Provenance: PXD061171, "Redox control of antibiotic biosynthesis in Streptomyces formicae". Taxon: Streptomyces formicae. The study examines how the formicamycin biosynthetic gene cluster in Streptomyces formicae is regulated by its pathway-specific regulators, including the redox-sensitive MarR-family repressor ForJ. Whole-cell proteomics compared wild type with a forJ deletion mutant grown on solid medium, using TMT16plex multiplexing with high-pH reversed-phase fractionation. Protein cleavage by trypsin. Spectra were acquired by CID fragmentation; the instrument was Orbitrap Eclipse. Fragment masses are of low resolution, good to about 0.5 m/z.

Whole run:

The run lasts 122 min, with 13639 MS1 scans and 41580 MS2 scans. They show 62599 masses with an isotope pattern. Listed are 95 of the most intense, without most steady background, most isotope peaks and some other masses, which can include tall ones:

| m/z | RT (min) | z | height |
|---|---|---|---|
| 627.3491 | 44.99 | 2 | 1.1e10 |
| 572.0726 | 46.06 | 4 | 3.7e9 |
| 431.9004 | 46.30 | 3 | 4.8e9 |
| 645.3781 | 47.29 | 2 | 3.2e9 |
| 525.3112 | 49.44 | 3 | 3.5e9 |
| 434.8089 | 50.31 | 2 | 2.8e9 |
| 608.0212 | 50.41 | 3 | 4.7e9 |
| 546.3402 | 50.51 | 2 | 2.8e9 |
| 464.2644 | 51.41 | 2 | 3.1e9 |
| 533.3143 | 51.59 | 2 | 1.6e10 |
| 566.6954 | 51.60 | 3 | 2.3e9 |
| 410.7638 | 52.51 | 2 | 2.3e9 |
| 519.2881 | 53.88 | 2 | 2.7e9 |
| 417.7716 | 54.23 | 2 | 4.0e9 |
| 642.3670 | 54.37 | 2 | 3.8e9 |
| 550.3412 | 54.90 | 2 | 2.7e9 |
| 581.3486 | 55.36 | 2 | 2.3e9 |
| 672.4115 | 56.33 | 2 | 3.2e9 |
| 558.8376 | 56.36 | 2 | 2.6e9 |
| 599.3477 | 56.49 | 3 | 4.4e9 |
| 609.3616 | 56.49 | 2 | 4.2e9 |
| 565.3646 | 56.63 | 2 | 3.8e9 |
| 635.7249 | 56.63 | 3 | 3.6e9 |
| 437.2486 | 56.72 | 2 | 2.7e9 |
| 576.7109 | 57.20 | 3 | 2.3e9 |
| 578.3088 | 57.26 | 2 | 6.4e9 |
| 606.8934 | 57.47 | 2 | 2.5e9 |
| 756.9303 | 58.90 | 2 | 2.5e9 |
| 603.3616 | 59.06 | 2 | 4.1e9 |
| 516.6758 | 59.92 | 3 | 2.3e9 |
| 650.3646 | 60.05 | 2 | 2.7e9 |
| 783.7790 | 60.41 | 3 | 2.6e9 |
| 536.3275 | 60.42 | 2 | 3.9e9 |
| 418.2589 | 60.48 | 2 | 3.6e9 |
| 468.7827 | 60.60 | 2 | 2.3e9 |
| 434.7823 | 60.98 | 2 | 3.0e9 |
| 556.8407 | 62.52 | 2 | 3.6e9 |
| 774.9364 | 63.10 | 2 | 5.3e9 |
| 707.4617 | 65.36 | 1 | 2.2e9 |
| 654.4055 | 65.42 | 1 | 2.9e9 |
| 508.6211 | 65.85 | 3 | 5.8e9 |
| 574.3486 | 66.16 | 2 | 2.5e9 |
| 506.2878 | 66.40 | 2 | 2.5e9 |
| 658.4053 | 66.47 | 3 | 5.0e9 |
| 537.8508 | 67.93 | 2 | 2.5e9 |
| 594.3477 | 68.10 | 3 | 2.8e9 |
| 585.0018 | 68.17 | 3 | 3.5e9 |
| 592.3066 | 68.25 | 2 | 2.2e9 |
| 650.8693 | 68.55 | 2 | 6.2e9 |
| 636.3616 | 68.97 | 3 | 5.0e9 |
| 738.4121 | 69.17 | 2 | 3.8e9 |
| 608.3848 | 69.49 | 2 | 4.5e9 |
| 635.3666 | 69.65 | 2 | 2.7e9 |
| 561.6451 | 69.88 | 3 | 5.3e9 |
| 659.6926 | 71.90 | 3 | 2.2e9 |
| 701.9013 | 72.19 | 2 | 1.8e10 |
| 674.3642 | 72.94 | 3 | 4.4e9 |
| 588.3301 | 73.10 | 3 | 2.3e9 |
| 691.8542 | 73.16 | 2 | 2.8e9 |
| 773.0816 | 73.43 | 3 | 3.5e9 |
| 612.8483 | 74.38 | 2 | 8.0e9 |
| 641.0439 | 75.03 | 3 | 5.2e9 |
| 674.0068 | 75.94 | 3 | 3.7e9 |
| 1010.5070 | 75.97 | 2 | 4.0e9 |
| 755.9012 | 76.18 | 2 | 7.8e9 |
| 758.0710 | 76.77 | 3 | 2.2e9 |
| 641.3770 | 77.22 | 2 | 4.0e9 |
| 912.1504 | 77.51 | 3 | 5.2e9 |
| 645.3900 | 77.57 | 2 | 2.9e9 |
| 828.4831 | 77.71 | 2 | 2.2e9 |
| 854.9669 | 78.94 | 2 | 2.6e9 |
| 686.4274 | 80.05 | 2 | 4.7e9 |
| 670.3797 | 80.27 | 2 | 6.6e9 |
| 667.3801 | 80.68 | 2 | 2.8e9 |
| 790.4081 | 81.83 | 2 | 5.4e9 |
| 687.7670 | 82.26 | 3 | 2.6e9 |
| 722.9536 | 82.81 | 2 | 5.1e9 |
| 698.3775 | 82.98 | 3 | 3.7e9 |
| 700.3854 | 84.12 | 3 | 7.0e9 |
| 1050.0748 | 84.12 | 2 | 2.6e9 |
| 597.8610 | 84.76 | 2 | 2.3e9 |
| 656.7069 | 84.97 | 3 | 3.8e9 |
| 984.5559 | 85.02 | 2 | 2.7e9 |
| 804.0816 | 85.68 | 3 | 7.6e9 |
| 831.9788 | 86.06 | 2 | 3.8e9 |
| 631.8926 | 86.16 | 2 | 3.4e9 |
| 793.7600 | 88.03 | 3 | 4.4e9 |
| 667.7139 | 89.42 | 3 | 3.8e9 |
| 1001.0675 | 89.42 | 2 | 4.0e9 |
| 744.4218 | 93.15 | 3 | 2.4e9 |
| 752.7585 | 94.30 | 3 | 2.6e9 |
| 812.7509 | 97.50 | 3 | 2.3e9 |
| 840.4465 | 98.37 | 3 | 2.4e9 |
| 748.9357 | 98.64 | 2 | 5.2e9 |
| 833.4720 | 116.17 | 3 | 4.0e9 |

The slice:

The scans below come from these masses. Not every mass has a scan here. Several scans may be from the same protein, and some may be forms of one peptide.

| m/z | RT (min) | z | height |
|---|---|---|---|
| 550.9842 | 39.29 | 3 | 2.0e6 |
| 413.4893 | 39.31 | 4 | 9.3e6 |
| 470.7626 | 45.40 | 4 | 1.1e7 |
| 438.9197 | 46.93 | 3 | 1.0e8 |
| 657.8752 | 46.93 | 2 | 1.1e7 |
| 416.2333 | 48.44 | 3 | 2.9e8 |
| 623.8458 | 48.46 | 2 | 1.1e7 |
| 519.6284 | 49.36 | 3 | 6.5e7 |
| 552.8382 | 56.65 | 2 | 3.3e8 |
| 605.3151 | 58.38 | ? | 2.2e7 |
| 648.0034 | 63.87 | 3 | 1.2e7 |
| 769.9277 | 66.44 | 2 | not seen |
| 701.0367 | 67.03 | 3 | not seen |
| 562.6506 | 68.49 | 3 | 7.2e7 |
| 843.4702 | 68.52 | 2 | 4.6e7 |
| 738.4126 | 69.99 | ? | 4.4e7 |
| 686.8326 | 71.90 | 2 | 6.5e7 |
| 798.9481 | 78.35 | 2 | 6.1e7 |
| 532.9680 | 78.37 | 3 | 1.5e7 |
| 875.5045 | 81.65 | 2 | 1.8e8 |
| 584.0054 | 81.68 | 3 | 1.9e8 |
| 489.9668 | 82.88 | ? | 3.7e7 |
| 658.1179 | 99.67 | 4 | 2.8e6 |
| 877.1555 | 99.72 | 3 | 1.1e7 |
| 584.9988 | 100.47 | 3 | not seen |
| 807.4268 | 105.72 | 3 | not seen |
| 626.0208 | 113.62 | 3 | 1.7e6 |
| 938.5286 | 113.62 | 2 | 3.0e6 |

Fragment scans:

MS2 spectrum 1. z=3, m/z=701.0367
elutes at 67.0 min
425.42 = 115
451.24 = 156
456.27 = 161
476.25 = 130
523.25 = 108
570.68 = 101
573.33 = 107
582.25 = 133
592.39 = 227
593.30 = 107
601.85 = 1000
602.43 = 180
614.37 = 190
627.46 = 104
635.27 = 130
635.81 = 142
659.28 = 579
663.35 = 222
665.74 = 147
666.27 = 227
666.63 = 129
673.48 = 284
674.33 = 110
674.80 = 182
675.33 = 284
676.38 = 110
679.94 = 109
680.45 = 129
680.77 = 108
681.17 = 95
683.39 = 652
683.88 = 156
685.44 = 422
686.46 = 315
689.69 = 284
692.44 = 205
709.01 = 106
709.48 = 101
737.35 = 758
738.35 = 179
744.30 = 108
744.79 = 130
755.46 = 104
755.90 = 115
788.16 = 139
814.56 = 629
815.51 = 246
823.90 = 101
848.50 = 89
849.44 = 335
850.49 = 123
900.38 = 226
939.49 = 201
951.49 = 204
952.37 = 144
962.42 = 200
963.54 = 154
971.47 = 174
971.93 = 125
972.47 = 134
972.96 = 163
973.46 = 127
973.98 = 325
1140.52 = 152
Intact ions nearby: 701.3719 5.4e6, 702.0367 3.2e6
Ranking:
1) (+304.21)-ATDAWLTSHEASAPALR | 0.99
Marked peaks: {"456.27": "y4", "476.25": "y9^2", "592.39": "b3", "593.30": "b3 iso1", "614.37": "y6", "663.35": "b4", "685.44": "y7", "709.01": "b10^2", "744.30": "b11^2", "755.46": "y14^2", "788.16": "b12^2", "814.56": "y8 or b13-H2O^2", "823.90": "b13^2", "849.44": "b5", "850.49": "b5 iso1", "951.49": "y9", "952.37": "y9 iso1"}

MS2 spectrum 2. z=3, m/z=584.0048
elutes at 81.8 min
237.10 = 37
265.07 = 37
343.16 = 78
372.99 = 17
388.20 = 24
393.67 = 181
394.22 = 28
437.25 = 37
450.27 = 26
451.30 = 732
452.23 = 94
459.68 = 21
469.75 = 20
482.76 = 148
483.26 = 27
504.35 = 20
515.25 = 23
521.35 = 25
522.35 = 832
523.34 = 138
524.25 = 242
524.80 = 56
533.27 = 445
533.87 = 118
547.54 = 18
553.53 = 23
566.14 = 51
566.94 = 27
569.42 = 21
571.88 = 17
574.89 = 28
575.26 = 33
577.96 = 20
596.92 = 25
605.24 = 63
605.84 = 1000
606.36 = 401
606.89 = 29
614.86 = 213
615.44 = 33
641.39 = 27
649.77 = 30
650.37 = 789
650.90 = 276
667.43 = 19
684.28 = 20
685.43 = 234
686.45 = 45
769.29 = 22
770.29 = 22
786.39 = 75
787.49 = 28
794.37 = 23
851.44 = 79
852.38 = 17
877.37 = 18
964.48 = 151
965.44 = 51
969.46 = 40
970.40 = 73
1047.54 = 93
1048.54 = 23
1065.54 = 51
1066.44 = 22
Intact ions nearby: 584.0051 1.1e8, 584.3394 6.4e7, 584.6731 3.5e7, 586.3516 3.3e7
Ranking:
1) (+304.21)-LNFDGITYAK(+304.21) | 0.99
Marked peaks: {"343.16": "y3^2", "393.67": "y4^2", "450.27": "y5^2", "451.30": "y1", "452.23": "y1 iso1", "482.76": "b6^2", "515.25": "b2-NH3", "522.35": "y2", "523.34": "y2 iso1", "524.25": "b7-H2O^2", "533.27": "b7^2", "605.84": "b8-H2O^2", "614.86": "b8^2", "650.37": "b9^2", "667.43": "y3-H2O", "685.43": "y3", "686.45": "y3 iso1", "786.39": "y4", "787.49": "y4 iso1", "794.37": "b4", "851.44": "b5", "852.38": "b5 iso1", "964.48": "b6", "965.44": "b6 iso1", "1047.54": "b7-H2O", "1065.54": "b7", "1066.44": "b7 iso1"}

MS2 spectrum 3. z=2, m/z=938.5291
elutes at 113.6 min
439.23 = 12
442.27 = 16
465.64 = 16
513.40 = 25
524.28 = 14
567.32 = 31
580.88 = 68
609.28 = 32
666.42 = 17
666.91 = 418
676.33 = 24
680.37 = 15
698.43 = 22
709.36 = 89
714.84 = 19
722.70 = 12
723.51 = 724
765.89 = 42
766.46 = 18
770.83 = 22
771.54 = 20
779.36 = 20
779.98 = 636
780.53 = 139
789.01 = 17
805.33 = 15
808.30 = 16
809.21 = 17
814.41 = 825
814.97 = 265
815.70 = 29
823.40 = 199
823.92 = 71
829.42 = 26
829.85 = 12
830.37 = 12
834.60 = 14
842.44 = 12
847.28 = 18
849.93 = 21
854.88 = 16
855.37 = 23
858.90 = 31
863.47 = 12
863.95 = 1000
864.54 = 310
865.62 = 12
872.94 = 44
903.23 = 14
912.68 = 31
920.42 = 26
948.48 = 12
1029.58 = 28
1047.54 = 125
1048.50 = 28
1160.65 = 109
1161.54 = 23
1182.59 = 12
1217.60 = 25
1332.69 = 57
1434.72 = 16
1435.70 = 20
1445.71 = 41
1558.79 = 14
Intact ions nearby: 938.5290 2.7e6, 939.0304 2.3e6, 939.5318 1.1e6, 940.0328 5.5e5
Ranking:
1) (+304.21)-HAYGNTVLGDLLSVL | 0.99
Marked peaks: {"513.40": "b2", "580.88": "b8^2", "609.28": "b9^2", "666.91": "b10^2", "676.33": "b3", "698.43": "y7-H2O", "723.51": "b11^2", "779.98": "b12^2", "814.41": "b13-H2O^2", "823.40": "b13^2", "863.95": "b14-H2O^2", "872.94": "b14^2", "920.42": "a6", "1047.54": "b7", "1048.50": "b7 iso1", "1160.65": "b8", "1161.54": "b8 iso1", "1217.60": "b9", "1332.69": "b10", "1445.71": "b11", "1558.79": "b12"}

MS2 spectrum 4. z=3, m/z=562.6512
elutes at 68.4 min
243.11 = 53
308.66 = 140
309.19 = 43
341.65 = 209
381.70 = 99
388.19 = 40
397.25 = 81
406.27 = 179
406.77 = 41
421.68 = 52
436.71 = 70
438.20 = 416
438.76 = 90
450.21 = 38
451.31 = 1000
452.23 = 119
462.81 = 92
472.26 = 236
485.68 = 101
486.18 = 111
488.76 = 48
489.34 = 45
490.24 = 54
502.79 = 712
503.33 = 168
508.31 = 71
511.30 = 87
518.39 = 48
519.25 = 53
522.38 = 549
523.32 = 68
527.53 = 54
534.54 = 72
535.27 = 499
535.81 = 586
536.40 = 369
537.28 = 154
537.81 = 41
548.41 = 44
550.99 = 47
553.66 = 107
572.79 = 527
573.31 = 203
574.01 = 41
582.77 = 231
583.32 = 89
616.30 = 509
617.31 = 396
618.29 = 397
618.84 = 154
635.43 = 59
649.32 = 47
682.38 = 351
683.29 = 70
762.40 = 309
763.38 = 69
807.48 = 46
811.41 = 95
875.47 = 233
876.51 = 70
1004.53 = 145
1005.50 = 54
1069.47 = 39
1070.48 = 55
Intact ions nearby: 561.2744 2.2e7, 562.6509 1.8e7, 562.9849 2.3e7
Ranking:
1) (+304.21)-DATGLLEC(+57.02)AK(+304.21) | 0.99
Marked peaks: {"341.65": "y3^2", "381.70": "b5^2", "406.27": "y4^2", "438.20": "b6^2", "451.31": "y1", "452.23": "y1 iso1", "462.81": "y5^2", "502.79": "b7^2", "519.25": "y6^2", "522.38": "y2", "523.32": "y2 iso1", "582.77": "b8^2", "618.29": "b9^2", "649.32": "b4", "682.38": "y3", "683.29": "y3 iso1", "762.40": "b5", "763.38": "b5 iso1", "811.41": "y4", "875.47": "b6", "876.51": "b6 iso1", "1004.53": "b7", "1005.50": "b7 iso1"}

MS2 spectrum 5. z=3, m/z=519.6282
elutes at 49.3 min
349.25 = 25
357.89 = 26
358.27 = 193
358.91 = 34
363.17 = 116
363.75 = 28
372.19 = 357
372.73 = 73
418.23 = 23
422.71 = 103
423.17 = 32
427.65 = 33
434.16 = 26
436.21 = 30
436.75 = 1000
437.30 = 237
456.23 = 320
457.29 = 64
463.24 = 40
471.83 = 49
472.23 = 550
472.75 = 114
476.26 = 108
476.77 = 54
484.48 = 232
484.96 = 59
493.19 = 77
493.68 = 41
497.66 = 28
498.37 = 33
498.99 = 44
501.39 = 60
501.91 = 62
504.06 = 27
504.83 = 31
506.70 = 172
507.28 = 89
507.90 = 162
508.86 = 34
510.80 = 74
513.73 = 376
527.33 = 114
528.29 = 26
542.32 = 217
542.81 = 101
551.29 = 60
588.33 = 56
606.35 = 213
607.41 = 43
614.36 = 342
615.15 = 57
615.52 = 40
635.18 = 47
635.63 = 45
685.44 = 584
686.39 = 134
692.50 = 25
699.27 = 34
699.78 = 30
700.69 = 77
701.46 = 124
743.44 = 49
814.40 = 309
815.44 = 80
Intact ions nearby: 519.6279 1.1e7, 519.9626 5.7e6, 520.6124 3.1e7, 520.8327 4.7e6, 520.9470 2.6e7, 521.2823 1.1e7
Against scan 1, this peptide measures about 544.23 Da lighter. Recurring here: that scan's y4, y6, y7 and y9^2. Moved by the same mass, divided by the ion's charge: scan 1's b10^2 to 436.75 (b5^2 here), b11^2 to 472.23 (b6^2 here), b13^2 to 551.29 (b8^2 here).
Ranking:
1) (+304.21)-LTSHEASAPALR | 0.99
Marked peaks: {"372.19": "b4^2", "418.23": "b1", "436.75": "b5^2", "456.23": "y4", "457.29": "y4 iso1", "472.23": "b6^2", "476.26": "y9^2", "513.73": "p-H2O^3", "527.33": "y5", "528.29": "y5 iso1", "542.32": "b8-H2O^2", "551.29": "b8^2", "588.33": "b3-H2O", "606.35": "b3", "607.41": "b3 iso1", "614.36": "y6", "685.44": "y7", "686.39": "y7 iso1", "743.44": "b4", "814.40": "y8", "815.44": "y8 iso1"}

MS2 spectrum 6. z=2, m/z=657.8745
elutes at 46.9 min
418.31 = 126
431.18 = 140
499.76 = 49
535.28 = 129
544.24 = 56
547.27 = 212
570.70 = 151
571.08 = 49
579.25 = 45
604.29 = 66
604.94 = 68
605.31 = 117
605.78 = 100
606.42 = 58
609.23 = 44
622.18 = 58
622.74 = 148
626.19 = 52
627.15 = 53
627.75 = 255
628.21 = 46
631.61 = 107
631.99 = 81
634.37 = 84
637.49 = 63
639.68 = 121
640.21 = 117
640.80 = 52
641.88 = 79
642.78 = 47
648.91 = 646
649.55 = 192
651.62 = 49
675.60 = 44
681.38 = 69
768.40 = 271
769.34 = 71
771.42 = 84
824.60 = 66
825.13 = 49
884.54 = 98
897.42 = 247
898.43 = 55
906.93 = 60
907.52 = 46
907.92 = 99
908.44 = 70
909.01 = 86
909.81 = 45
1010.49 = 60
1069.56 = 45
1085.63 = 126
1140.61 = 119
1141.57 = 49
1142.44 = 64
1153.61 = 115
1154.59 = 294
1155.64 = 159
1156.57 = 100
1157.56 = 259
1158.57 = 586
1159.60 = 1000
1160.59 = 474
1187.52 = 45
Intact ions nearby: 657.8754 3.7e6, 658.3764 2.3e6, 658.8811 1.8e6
Ranking:
1) (+304.21)-LESHLGGAAR | 0.99
Marked peaks: {"418.31": "b1", "431.18": "y5", "535.28": "b8^2", "544.24": "y6", "547.27": "b2", "634.37": "b3", "648.91": "p-H2O^2", "681.38": "y7", "768.40": "y8", "769.34": "y8 iso1", "771.42": "b4", "884.54": "b5", "897.42": "y9", "898.43": "y9 iso1", "1069.56": "b8", "1140.61": "b9", "1141.57": "b9 iso1"}

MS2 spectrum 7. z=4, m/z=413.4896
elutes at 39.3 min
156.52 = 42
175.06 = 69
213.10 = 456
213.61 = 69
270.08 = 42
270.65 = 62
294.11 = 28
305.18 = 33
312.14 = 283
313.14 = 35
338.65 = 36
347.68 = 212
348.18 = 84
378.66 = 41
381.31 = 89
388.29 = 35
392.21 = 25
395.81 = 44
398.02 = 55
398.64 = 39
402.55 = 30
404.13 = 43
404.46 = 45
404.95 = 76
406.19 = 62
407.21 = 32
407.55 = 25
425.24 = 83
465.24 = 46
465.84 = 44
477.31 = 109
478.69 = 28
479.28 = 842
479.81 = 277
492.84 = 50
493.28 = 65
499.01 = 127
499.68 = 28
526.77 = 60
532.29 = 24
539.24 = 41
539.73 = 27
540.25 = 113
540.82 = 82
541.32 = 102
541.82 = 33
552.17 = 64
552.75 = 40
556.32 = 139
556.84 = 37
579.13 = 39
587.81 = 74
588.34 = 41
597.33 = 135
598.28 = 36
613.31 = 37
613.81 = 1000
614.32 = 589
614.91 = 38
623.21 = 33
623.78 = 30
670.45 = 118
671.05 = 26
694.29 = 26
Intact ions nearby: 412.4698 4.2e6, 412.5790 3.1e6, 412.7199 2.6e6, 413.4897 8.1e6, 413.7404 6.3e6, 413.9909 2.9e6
Ranking:
1) (+304.21)-TAAGRPVPGDLHR | 0.99
Marked peaks: {"175.06": "y1", "213.10": "y3^2", "312.14": "y2", "347.68": "y6^2", "381.31": "b5^2", "425.24": "y3", "477.31": "b2", "479.28": "b7^2", "540.25": "y4", "556.32": "b9^2", "587.81": "y11^2", "597.33": "y5", "598.28": "y5 iso1", "613.81": "b10^2", "670.45": "b11^2", "694.29": "y6"}

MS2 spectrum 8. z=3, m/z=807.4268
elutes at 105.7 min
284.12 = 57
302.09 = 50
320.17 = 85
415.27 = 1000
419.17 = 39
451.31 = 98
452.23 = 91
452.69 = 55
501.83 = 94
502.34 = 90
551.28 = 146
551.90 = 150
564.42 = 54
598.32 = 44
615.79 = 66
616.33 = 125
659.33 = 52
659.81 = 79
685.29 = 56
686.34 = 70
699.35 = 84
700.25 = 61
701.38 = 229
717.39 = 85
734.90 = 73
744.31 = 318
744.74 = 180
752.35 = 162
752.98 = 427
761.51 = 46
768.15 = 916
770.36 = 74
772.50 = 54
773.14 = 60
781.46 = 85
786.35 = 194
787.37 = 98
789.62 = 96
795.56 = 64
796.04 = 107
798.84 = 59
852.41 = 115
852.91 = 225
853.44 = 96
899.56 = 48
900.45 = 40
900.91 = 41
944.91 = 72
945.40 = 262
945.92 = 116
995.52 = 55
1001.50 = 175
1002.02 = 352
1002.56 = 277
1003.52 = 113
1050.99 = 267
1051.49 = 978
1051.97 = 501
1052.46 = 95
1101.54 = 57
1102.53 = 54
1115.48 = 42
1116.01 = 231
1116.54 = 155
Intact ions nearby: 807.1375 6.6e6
Ranking:
1) (+304.21)-AQAWAAVVESDALSNALVEAT | 0.90
Marked peaks: {"302.09": "y3-H2O", "320.17": "y3", "419.17": "y4", "659.33": "b10^2", "699.35": "y7-H2O", "717.39": "y7", "752.35": "b12^2", "761.51": "b4", "786.35": "y8-H2O", "787.37": "y8-H2O iso1", "852.91": "b14^2", "899.56": "y9-H2O", "945.40": "b16^2", "1002.02": "b17^2", "1002.56": "b7", "1003.52": "b7 iso1", "1051.49": "b18^2", "1101.54": "b8", "1116.01": "b19^2"}

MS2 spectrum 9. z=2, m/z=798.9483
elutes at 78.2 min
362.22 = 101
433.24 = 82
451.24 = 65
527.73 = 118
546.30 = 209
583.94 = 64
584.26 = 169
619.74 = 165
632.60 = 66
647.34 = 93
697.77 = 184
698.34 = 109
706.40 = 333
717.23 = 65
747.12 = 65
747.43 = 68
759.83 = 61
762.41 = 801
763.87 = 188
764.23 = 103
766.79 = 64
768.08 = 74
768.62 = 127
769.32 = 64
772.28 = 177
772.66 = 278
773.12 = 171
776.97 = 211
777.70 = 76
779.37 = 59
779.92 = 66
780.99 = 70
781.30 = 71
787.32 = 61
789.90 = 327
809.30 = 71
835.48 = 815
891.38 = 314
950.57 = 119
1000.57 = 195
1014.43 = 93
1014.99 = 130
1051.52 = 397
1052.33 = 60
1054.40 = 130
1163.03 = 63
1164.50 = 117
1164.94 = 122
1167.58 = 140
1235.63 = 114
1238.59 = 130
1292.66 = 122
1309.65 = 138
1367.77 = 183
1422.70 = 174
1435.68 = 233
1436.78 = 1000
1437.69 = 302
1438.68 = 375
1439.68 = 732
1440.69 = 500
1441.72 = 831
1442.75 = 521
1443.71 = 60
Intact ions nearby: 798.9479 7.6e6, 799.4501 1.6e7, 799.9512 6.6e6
Ranking:
1) (+304.21)-GAITDEYLAAIR | 0.99
Marked peaks: {"362.22": "b1", "433.24": "b2", "546.30": "b3", "647.34": "b4", "706.40": "y6", "762.41": "b5", "789.90": "p-H2O^2", "835.48": "y7", "891.38": "b6", "950.57": "y8", "1051.52": "y9", "1052.33": "y9 iso1", "1054.40": "b7", "1164.50": "y10", "1167.58": "b8", "1235.63": "y11", "1238.59": "b9", "1309.65": "b10", "1422.70": "b11"}

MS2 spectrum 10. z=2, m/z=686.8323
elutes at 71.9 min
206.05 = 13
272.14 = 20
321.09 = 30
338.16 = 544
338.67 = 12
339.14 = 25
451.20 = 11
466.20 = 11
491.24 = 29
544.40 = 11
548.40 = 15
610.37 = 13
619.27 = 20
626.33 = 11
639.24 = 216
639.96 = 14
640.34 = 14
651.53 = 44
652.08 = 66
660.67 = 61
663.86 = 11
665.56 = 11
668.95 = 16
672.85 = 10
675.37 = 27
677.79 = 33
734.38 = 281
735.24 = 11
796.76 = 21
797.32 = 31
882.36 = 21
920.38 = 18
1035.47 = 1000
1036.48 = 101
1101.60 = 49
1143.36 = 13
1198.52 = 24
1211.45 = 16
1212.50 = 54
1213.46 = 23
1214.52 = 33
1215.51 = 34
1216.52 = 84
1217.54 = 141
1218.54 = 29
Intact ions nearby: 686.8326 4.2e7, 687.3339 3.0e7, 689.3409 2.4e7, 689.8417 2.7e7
Ranking:
1) (+304.21)-WQDWDYR | 0.99
Marked peaks: {"321.09": "y2-NH3", "338.16": "y2", "491.24": "b1", "639.24": "y4", "677.79": "p-H2O^2", "734.38": "b3", "735.24": "b3 iso1", "882.36": "y6", "1035.47": "b5", "1036.48": "b5 iso1", "1198.52": "b6"}

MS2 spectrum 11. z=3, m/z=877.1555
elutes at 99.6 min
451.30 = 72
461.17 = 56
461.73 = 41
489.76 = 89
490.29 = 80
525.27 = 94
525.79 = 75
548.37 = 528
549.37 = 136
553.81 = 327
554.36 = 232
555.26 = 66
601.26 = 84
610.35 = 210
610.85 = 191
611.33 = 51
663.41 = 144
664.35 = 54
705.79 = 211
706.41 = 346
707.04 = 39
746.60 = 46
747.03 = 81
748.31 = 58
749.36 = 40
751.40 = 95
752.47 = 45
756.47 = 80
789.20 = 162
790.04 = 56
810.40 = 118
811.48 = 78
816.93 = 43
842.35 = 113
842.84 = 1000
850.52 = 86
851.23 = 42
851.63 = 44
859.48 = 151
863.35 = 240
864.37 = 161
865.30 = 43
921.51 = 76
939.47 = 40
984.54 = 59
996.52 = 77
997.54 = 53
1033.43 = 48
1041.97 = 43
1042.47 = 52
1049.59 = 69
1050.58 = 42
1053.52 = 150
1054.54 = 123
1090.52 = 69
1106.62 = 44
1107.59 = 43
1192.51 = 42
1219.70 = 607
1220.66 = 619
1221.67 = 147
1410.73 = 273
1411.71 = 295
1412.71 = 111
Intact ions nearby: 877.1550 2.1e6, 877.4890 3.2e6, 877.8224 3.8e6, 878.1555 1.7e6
Ranking:
1) (+304.21)-SYPVVAGAGIPLFGGEFDPK(+304.21) | 0.99
Marked peaks: {"451.30": "y1", "489.76": "b7^2 or y6-H2O^2", "525.27": "b8^2", "548.37": "y2", "549.37": "y2 iso1", "553.81": "b9^2", "601.26": "b10-H2O^2 or y8^2", "610.35": "b10^2", "663.41": "y3", "664.35": "y3 iso1", "705.79": "y10^2", "751.40": "b4", "752.47": "b4 iso1", "789.20": "b13^2", "810.40": "y4", "811.48": "y4 iso1", "850.52": "b5", "939.47": "y5", "996.52": "y6", "997.54": "y6 iso1", "1049.59": "b8", "1050.58": "b8 iso1", "1053.52": "y7", "1054.54": "y7 iso1", "1106.62": "b9", "1219.70": "b10", "1410.73": "y10"}

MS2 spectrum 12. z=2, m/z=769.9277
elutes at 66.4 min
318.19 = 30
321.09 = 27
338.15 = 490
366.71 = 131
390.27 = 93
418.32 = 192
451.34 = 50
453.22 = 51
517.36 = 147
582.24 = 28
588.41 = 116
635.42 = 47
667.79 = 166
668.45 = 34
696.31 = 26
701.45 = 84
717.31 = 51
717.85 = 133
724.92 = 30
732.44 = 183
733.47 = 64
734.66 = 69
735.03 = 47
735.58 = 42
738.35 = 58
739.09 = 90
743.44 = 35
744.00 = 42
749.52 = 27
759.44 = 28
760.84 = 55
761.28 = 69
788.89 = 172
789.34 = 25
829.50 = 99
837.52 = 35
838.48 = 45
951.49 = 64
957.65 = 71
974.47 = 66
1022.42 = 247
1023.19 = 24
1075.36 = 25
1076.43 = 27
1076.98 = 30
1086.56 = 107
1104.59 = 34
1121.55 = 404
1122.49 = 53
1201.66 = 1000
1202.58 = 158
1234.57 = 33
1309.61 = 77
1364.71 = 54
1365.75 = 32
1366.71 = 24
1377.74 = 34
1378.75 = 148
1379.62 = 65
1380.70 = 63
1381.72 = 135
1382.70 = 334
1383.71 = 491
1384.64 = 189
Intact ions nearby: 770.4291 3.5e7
Ranking:
1) (+304.21)-IVALQQEDYR | 0.99
Marked peaks: {"321.09": "y2-NH3", "338.15": "y2", "390.27": "a1", "418.32": "b1", "453.22": "y3", "517.36": "b2", "582.24": "y4", "588.41": "b3", "701.45": "b4", "829.50": "b5", "838.48": "y6", "951.49": "y7", "957.65": "b6", "1022.42": "y8", "1086.56": "b7", "1104.59": "y9-NH3", "1121.55": "y9", "1122.49": "y9 iso1", "1201.66": "b8", "1202.58": "b8 iso1", "1364.71": "b9", "1365.75": "b9 iso1"}

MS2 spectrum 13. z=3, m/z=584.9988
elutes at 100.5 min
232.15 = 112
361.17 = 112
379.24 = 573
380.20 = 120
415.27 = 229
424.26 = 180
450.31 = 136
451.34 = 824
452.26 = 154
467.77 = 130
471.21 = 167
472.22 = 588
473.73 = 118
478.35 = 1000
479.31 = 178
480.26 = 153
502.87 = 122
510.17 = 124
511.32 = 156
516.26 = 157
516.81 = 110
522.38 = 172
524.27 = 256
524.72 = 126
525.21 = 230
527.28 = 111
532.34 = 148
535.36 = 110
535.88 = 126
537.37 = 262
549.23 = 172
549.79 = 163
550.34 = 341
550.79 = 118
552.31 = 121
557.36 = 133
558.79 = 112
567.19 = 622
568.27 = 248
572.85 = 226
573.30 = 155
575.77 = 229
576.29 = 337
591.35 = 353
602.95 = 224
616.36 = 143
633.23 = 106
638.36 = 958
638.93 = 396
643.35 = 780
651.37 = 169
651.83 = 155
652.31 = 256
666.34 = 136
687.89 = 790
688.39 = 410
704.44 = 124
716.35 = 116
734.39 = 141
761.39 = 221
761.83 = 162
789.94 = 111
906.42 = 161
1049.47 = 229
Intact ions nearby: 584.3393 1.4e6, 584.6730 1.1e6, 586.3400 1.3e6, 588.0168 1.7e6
Ranking:
1) (+304.21)-LGGN(+0.98)SLSDLLVFGR | 0.95
Marked peaks: {"232.15": "y2", "361.17": "y3-H2O", "379.24": "y3", "380.20": "y3 iso1", "467.77": "b7^2", "478.35": "y4", "479.31": "y4 iso1", "510.17": "y9^2", "532.34": "b3", "591.35": "y5", "638.36": "b10^2", "687.89": "b11^2", "704.44": "y6", "716.35": "b5-H2O", "734.39": "b5", "761.39": "b12^2", "789.94": "b13^2", "906.42": "y8", "1049.47": "b8"}

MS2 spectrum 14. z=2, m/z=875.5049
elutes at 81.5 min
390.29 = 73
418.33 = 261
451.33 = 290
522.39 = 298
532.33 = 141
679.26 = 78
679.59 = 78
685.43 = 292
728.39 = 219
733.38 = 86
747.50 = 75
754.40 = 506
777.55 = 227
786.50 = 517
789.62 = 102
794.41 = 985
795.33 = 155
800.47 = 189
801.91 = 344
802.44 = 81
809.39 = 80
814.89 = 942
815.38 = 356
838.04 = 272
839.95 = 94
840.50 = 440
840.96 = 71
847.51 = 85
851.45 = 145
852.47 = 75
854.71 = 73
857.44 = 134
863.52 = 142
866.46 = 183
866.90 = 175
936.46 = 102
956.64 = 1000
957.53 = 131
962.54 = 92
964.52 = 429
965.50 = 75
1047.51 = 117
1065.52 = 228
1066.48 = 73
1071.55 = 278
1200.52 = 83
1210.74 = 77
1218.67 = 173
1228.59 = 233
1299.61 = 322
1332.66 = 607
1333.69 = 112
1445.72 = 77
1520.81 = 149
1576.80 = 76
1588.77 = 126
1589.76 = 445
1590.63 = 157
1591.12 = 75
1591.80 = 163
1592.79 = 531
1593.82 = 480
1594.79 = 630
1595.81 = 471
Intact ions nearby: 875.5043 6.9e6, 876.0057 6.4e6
Same neutral mass as scan 2, at another charge and at about the same time. The peaks in common include scan 2's b4, b5, b6, b7, y1, y2, y3 and y4.
Ranking:
1) (+304.21)-LNFDGITYAK(+304.21) | 0.99
Marked peaks: {"390.29": "a1", "418.33": "b1", "451.33": "y1", "522.39": "y2", "532.33": "b2", "679.59": "b3", "685.43": "y3", "786.50": "y4", "794.41": "b4", "795.33": "b4 iso1", "851.45": "b5", "852.47": "b5 iso1", "866.46": "p-H2O^2", "956.64": "y6", "957.53": "y6 iso1", "964.52": "b6", "965.50": "b6 iso1", "1047.51": "b7-H2O", "1065.52": "b7", "1066.48": "b7 iso1", "1071.55": "y7", "1210.74": "b8-H2O", "1218.67": "y8", "1228.59": "b8", "1299.61": "b9", "1332.66": "y9", "1333.69": "y9 iso1"}

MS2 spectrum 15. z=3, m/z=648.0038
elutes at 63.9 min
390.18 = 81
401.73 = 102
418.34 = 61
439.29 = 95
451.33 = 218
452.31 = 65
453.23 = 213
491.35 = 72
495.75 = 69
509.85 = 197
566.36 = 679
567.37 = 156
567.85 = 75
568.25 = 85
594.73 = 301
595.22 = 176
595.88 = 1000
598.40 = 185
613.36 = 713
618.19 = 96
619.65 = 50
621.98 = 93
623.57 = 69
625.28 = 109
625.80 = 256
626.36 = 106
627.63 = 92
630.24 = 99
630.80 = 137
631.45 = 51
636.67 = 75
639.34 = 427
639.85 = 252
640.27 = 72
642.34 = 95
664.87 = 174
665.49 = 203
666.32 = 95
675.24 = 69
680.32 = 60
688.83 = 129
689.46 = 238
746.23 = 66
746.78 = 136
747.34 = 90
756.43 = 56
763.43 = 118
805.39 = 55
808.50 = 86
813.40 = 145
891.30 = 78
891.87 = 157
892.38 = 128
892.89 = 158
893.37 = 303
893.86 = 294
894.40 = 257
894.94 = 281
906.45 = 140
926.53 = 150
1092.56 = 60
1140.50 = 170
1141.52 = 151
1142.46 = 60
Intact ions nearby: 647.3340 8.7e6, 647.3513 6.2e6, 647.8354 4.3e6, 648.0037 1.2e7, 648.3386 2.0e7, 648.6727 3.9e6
Ranking:
1) (+304.21)-LFGGEC(+57.02)GDHVDK(+304.21) | 0.99
Marked peaks: {"401.73": "y4^2", "418.34": "b1", "451.33": "y1", "452.31": "y1 iso1", "566.36": "y2", "567.37": "y2 iso1", "567.85": "y7^2", "639.34": "b9^2", "642.34": "p-H2O^3", "665.49": "y3", "666.32": "y3 iso1", "688.83": "b10^2", "746.78": "b11^2", "808.50": "b5", "1140.50": "b8", "1141.52": "b8 iso1"}

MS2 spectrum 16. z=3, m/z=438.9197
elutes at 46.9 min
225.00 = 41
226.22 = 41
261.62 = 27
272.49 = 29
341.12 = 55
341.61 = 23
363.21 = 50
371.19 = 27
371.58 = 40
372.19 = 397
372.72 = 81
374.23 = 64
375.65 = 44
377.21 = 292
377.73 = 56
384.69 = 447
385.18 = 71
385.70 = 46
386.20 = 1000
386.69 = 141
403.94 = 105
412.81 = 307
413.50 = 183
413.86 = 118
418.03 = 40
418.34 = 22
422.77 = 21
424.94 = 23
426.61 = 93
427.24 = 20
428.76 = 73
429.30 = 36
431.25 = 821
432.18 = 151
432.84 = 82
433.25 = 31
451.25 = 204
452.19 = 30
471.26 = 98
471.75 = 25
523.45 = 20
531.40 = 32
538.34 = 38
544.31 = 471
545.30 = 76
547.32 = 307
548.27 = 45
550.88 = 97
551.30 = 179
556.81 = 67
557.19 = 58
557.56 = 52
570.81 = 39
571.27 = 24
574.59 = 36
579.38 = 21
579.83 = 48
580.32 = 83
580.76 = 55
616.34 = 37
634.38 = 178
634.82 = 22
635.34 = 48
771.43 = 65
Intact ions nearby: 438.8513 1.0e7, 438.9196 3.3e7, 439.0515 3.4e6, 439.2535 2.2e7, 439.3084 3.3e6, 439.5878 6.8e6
Same neutral mass as scan 6, in a different charge state and at about the same time. Recurring here: that scan's b1, b2, b3, b4, y5 and y6.
Ranking:
1) (+304.21)-LESHLGGAAR | 0.99
Marked peaks: {"374.23": "y4", "384.69": "y8^2", "386.20": "b4^2", "418.34": "b1", "431.25": "y5", "432.18": "y5 iso1", "471.26": "b6^2", "544.31": "y6", "545.30": "y6 iso1", "547.32": "b2", "548.27": "b2 iso1", "634.38": "b3", "771.43": "b4"}

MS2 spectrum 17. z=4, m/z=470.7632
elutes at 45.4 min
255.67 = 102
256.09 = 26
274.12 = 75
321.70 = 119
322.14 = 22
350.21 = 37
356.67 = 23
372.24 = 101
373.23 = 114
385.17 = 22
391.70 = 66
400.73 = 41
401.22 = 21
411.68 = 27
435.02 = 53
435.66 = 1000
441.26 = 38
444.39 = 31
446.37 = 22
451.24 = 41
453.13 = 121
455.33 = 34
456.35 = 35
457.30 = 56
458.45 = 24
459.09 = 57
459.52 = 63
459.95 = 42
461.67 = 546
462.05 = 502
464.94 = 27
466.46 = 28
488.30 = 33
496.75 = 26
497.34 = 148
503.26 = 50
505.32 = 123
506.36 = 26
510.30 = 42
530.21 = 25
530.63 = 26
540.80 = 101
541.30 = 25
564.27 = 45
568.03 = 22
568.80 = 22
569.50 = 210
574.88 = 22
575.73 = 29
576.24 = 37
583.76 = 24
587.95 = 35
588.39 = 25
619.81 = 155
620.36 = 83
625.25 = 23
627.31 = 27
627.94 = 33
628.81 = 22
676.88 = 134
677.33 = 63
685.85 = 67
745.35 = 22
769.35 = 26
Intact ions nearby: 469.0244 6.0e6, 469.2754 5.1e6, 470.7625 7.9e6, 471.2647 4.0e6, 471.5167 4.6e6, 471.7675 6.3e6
Ranking:
1) (+304.21)-TVHTGPLTGSDHVVR | 0.99
Marked peaks: {"255.67": "y4^2", "274.12": "y2", "321.70": "b3^2", "372.24": "b4^2", "373.23": "y3", "435.66": "y8^2", "505.32": "b2", "506.36": "b2 iso1", "510.30": "y4", "540.80": "y10^2", "569.50": "y11^2 or b14^3", "619.81": "y12^2", "625.25": "y5", "676.88": "b11-H2O^2", "769.35": "y7"}

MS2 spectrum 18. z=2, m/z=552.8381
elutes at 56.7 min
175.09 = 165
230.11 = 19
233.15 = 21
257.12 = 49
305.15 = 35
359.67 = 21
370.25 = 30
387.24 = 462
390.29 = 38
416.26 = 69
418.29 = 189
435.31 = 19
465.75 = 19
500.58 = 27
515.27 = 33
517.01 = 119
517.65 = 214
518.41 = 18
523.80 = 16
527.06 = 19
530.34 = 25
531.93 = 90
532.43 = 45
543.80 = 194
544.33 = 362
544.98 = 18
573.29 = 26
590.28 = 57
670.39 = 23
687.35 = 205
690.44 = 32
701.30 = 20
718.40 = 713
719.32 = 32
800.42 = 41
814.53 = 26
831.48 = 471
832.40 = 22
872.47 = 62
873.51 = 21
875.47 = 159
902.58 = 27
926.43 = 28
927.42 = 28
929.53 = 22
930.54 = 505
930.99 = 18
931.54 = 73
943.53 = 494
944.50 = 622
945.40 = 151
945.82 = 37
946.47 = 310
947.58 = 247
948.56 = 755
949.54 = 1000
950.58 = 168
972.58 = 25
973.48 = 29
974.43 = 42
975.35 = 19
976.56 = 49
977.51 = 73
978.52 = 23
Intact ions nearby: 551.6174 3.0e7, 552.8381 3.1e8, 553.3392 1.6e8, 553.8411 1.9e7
Ranking:
1) (+304.21)-INGELVR | 0.90
Marked peaks: {"175.09": "y1", "257.12": "y2-NH3", "370.25": "y3-NH3", "387.24": "y3", "390.29": "a1", "418.29": "b1", "515.27": "b2-NH3", "532.43": "b2", "543.80": "p-H2O^2", "573.29": "y5", "670.39": "y6-NH3", "687.35": "y6", "690.44": "a4", "718.40": "b4", "719.32": "b4 iso1", "814.53": "b5-NH3", "831.48": "b5", "832.40": "b5 iso1", "902.58": "a6", "930.54": "b6"}

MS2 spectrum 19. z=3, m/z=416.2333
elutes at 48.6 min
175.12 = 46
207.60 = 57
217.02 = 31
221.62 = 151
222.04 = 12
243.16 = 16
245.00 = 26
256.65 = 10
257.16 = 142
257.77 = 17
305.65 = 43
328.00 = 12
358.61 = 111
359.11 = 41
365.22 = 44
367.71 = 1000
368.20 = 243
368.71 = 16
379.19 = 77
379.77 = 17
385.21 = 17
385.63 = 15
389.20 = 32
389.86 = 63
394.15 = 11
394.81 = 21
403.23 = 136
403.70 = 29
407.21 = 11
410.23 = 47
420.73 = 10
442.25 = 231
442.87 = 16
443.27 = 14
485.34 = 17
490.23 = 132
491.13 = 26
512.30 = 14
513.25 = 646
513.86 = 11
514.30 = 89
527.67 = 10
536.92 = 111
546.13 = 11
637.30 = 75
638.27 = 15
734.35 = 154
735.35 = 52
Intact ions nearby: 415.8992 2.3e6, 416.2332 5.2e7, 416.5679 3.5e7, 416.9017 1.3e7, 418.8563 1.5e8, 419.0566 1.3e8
Ranking:
1) (+304.21)-HAPFTVDR | 0.99
Marked peaks: {"175.12": "y1", "221.62": "b1^2", "257.16": "b2^2", "305.65": "b3^2", "367.71": "y6^2", "379.19": "b4^2", "389.20": "y3", "403.23": "y7^2", "410.23": "p-H2O^3", "442.25": "b1", "490.23": "y4", "491.13": "y4 iso1", "513.25": "b2", "536.92": "b7^2", "637.30": "y5", "638.27": "y5 iso1", "734.35": "y6", "735.35": "y6 iso1"}

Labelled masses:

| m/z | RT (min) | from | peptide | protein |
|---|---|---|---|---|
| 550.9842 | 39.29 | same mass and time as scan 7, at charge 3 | (+304.21)-TAAGRPVPGDLHR | Sugar phosphate isomerase/epimerase (A0A291QKF3) |
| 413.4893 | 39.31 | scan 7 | (+304.21)-TAAGRPVPGDLHR | Sugar phosphate isomerase/epimerase (A0A291QKF3) |
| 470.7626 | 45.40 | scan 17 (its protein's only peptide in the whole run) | (+304.21)-TVHTGPLTGSDHVVR | Nucleoside phosphorylase domain-containing protein (A0A291QKW7) (rests on one peptide) |
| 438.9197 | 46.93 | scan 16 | (+304.21)-LESHLGGAAR | Sugar phosphate isomerase/epimerase (A0A291QKF3) |
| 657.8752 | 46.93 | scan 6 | (+304.21)-LESHLGGAAR | Sugar phosphate isomerase/epimerase (A0A291QKF3) |
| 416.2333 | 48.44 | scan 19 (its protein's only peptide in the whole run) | (+304.21)-HAPFTVDR | Hemoglobin-like protein HbO (A0A291Q7Y6) (or a close relative) (rests on one peptide) |
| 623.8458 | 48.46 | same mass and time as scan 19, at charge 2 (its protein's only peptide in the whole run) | (+304.21)-HAPFTVDR | Hemoglobin-like protein HbO (A0A291Q7Y6) (or a close relative) (rests on one peptide) |
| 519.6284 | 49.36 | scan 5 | (+304.21)-LTSHEASAPALR | Aminopeptidase N (A0A291Q8I6) |
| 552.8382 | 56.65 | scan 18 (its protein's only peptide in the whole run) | (+304.21)-INGELVR | chorismate mutase (A0A291QMI0) (rests on one peptide) |
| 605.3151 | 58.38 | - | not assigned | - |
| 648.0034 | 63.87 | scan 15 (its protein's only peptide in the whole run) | (+304.21)-LFGGEC(+57.02)GDHVDK(+304.21) | Flavin reductase like domain-containing protein (A0A291QLF9) (rests on one peptide) |
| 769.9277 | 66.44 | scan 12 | (+304.21)-IVALQQEDYR | Succinate dehydrogenase flavoprotein subunit (A0A291QFH3) |
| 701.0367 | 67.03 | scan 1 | (+304.21)-ATDAWLTSHEASAPALR | Aminopeptidase N (A0A291Q8I6) |
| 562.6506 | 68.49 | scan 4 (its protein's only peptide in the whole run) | (+304.21)-DATGLLEC(+57.02)AK(+304.21) | tilS (rests on one peptide) |
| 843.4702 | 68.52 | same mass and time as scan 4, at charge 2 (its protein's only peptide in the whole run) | (+304.21)-DATGLLEC(+57.02)AK(+304.21) | tilS (rests on one peptide) |
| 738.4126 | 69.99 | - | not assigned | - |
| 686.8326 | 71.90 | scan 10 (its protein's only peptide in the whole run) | (+304.21)-WQDWDYR | phospholipase D (A0A291Q7Y8) (rests on one peptide) |
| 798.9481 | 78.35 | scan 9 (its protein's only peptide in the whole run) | (+304.21)-GAITDEYLAAIR | Luciferase-like protein (A0A291QJA2) (rests on one peptide) |
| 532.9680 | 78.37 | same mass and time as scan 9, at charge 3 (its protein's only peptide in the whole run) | (+304.21)-GAITDEYLAAIR | Luciferase-like protein (A0A291QJA2) (rests on one peptide) |
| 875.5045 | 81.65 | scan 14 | (+304.21)-LNFDGITYAK(+304.21) | Aminopeptidase N (A0A291Q8I6) |
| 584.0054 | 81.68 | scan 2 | (+304.21)-LNFDGITYAK(+304.21) | Aminopeptidase N (A0A291Q8I6) |
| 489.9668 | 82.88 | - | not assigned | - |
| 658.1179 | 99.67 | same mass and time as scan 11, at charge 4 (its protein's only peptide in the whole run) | (+304.21)-SYPVVAGAGIPLFGGEFDPK(+304.21) | Dihydrofolate reductase (A0A291Q527) (rests on one peptide) |
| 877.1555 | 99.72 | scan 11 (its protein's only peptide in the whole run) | (+304.21)-SYPVVAGAGIPLFGGEFDPK(+304.21) | Dihydrofolate reductase (A0A291Q527) (rests on one peptide) |
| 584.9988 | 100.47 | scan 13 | (+304.21)-LGGN(+0.98)SLSDLLVFGR | Succinate dehydrogenase flavoprotein subunit (A0A291QFH3) |
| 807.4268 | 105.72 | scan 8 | (+304.21)-AQAWAAVVESDALSNALVEAT | Aminopeptidase N (A0A291Q8I6) |
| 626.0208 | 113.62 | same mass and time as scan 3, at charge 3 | (+304.21)-HAYGNTVLGDLLSVL | Aminopeptidase N (A0A291Q8I6) |
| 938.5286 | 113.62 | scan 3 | (+304.21)-HAYGNTVLGDLLSVL | Aminopeptidase N (A0A291Q8I6) |

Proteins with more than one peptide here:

- Scans 1, 2, 3, 5, 8 and 14: 5 peptides of Aminopeptidase N (KY5_2765, A0A291Q8I6). These scans cover residues 385-394, 422-436, 741-761 and 817-833 of its 857 residues.
- Scans 6, 7 and 16: 2 peptides of Sugar phosphate isomerase/epimerase (KY5_6936, A0A291QKF3). These scans cover residues 14-23 and 193-205 of its 220 residues.
- Scans 12 and 13: 2 peptides of Succinate dehydrogenase flavoprotein subunit (KY5_5206c, A0A291QFH3). These scans cover residues 148-157 and 430-443 of its 647 residues.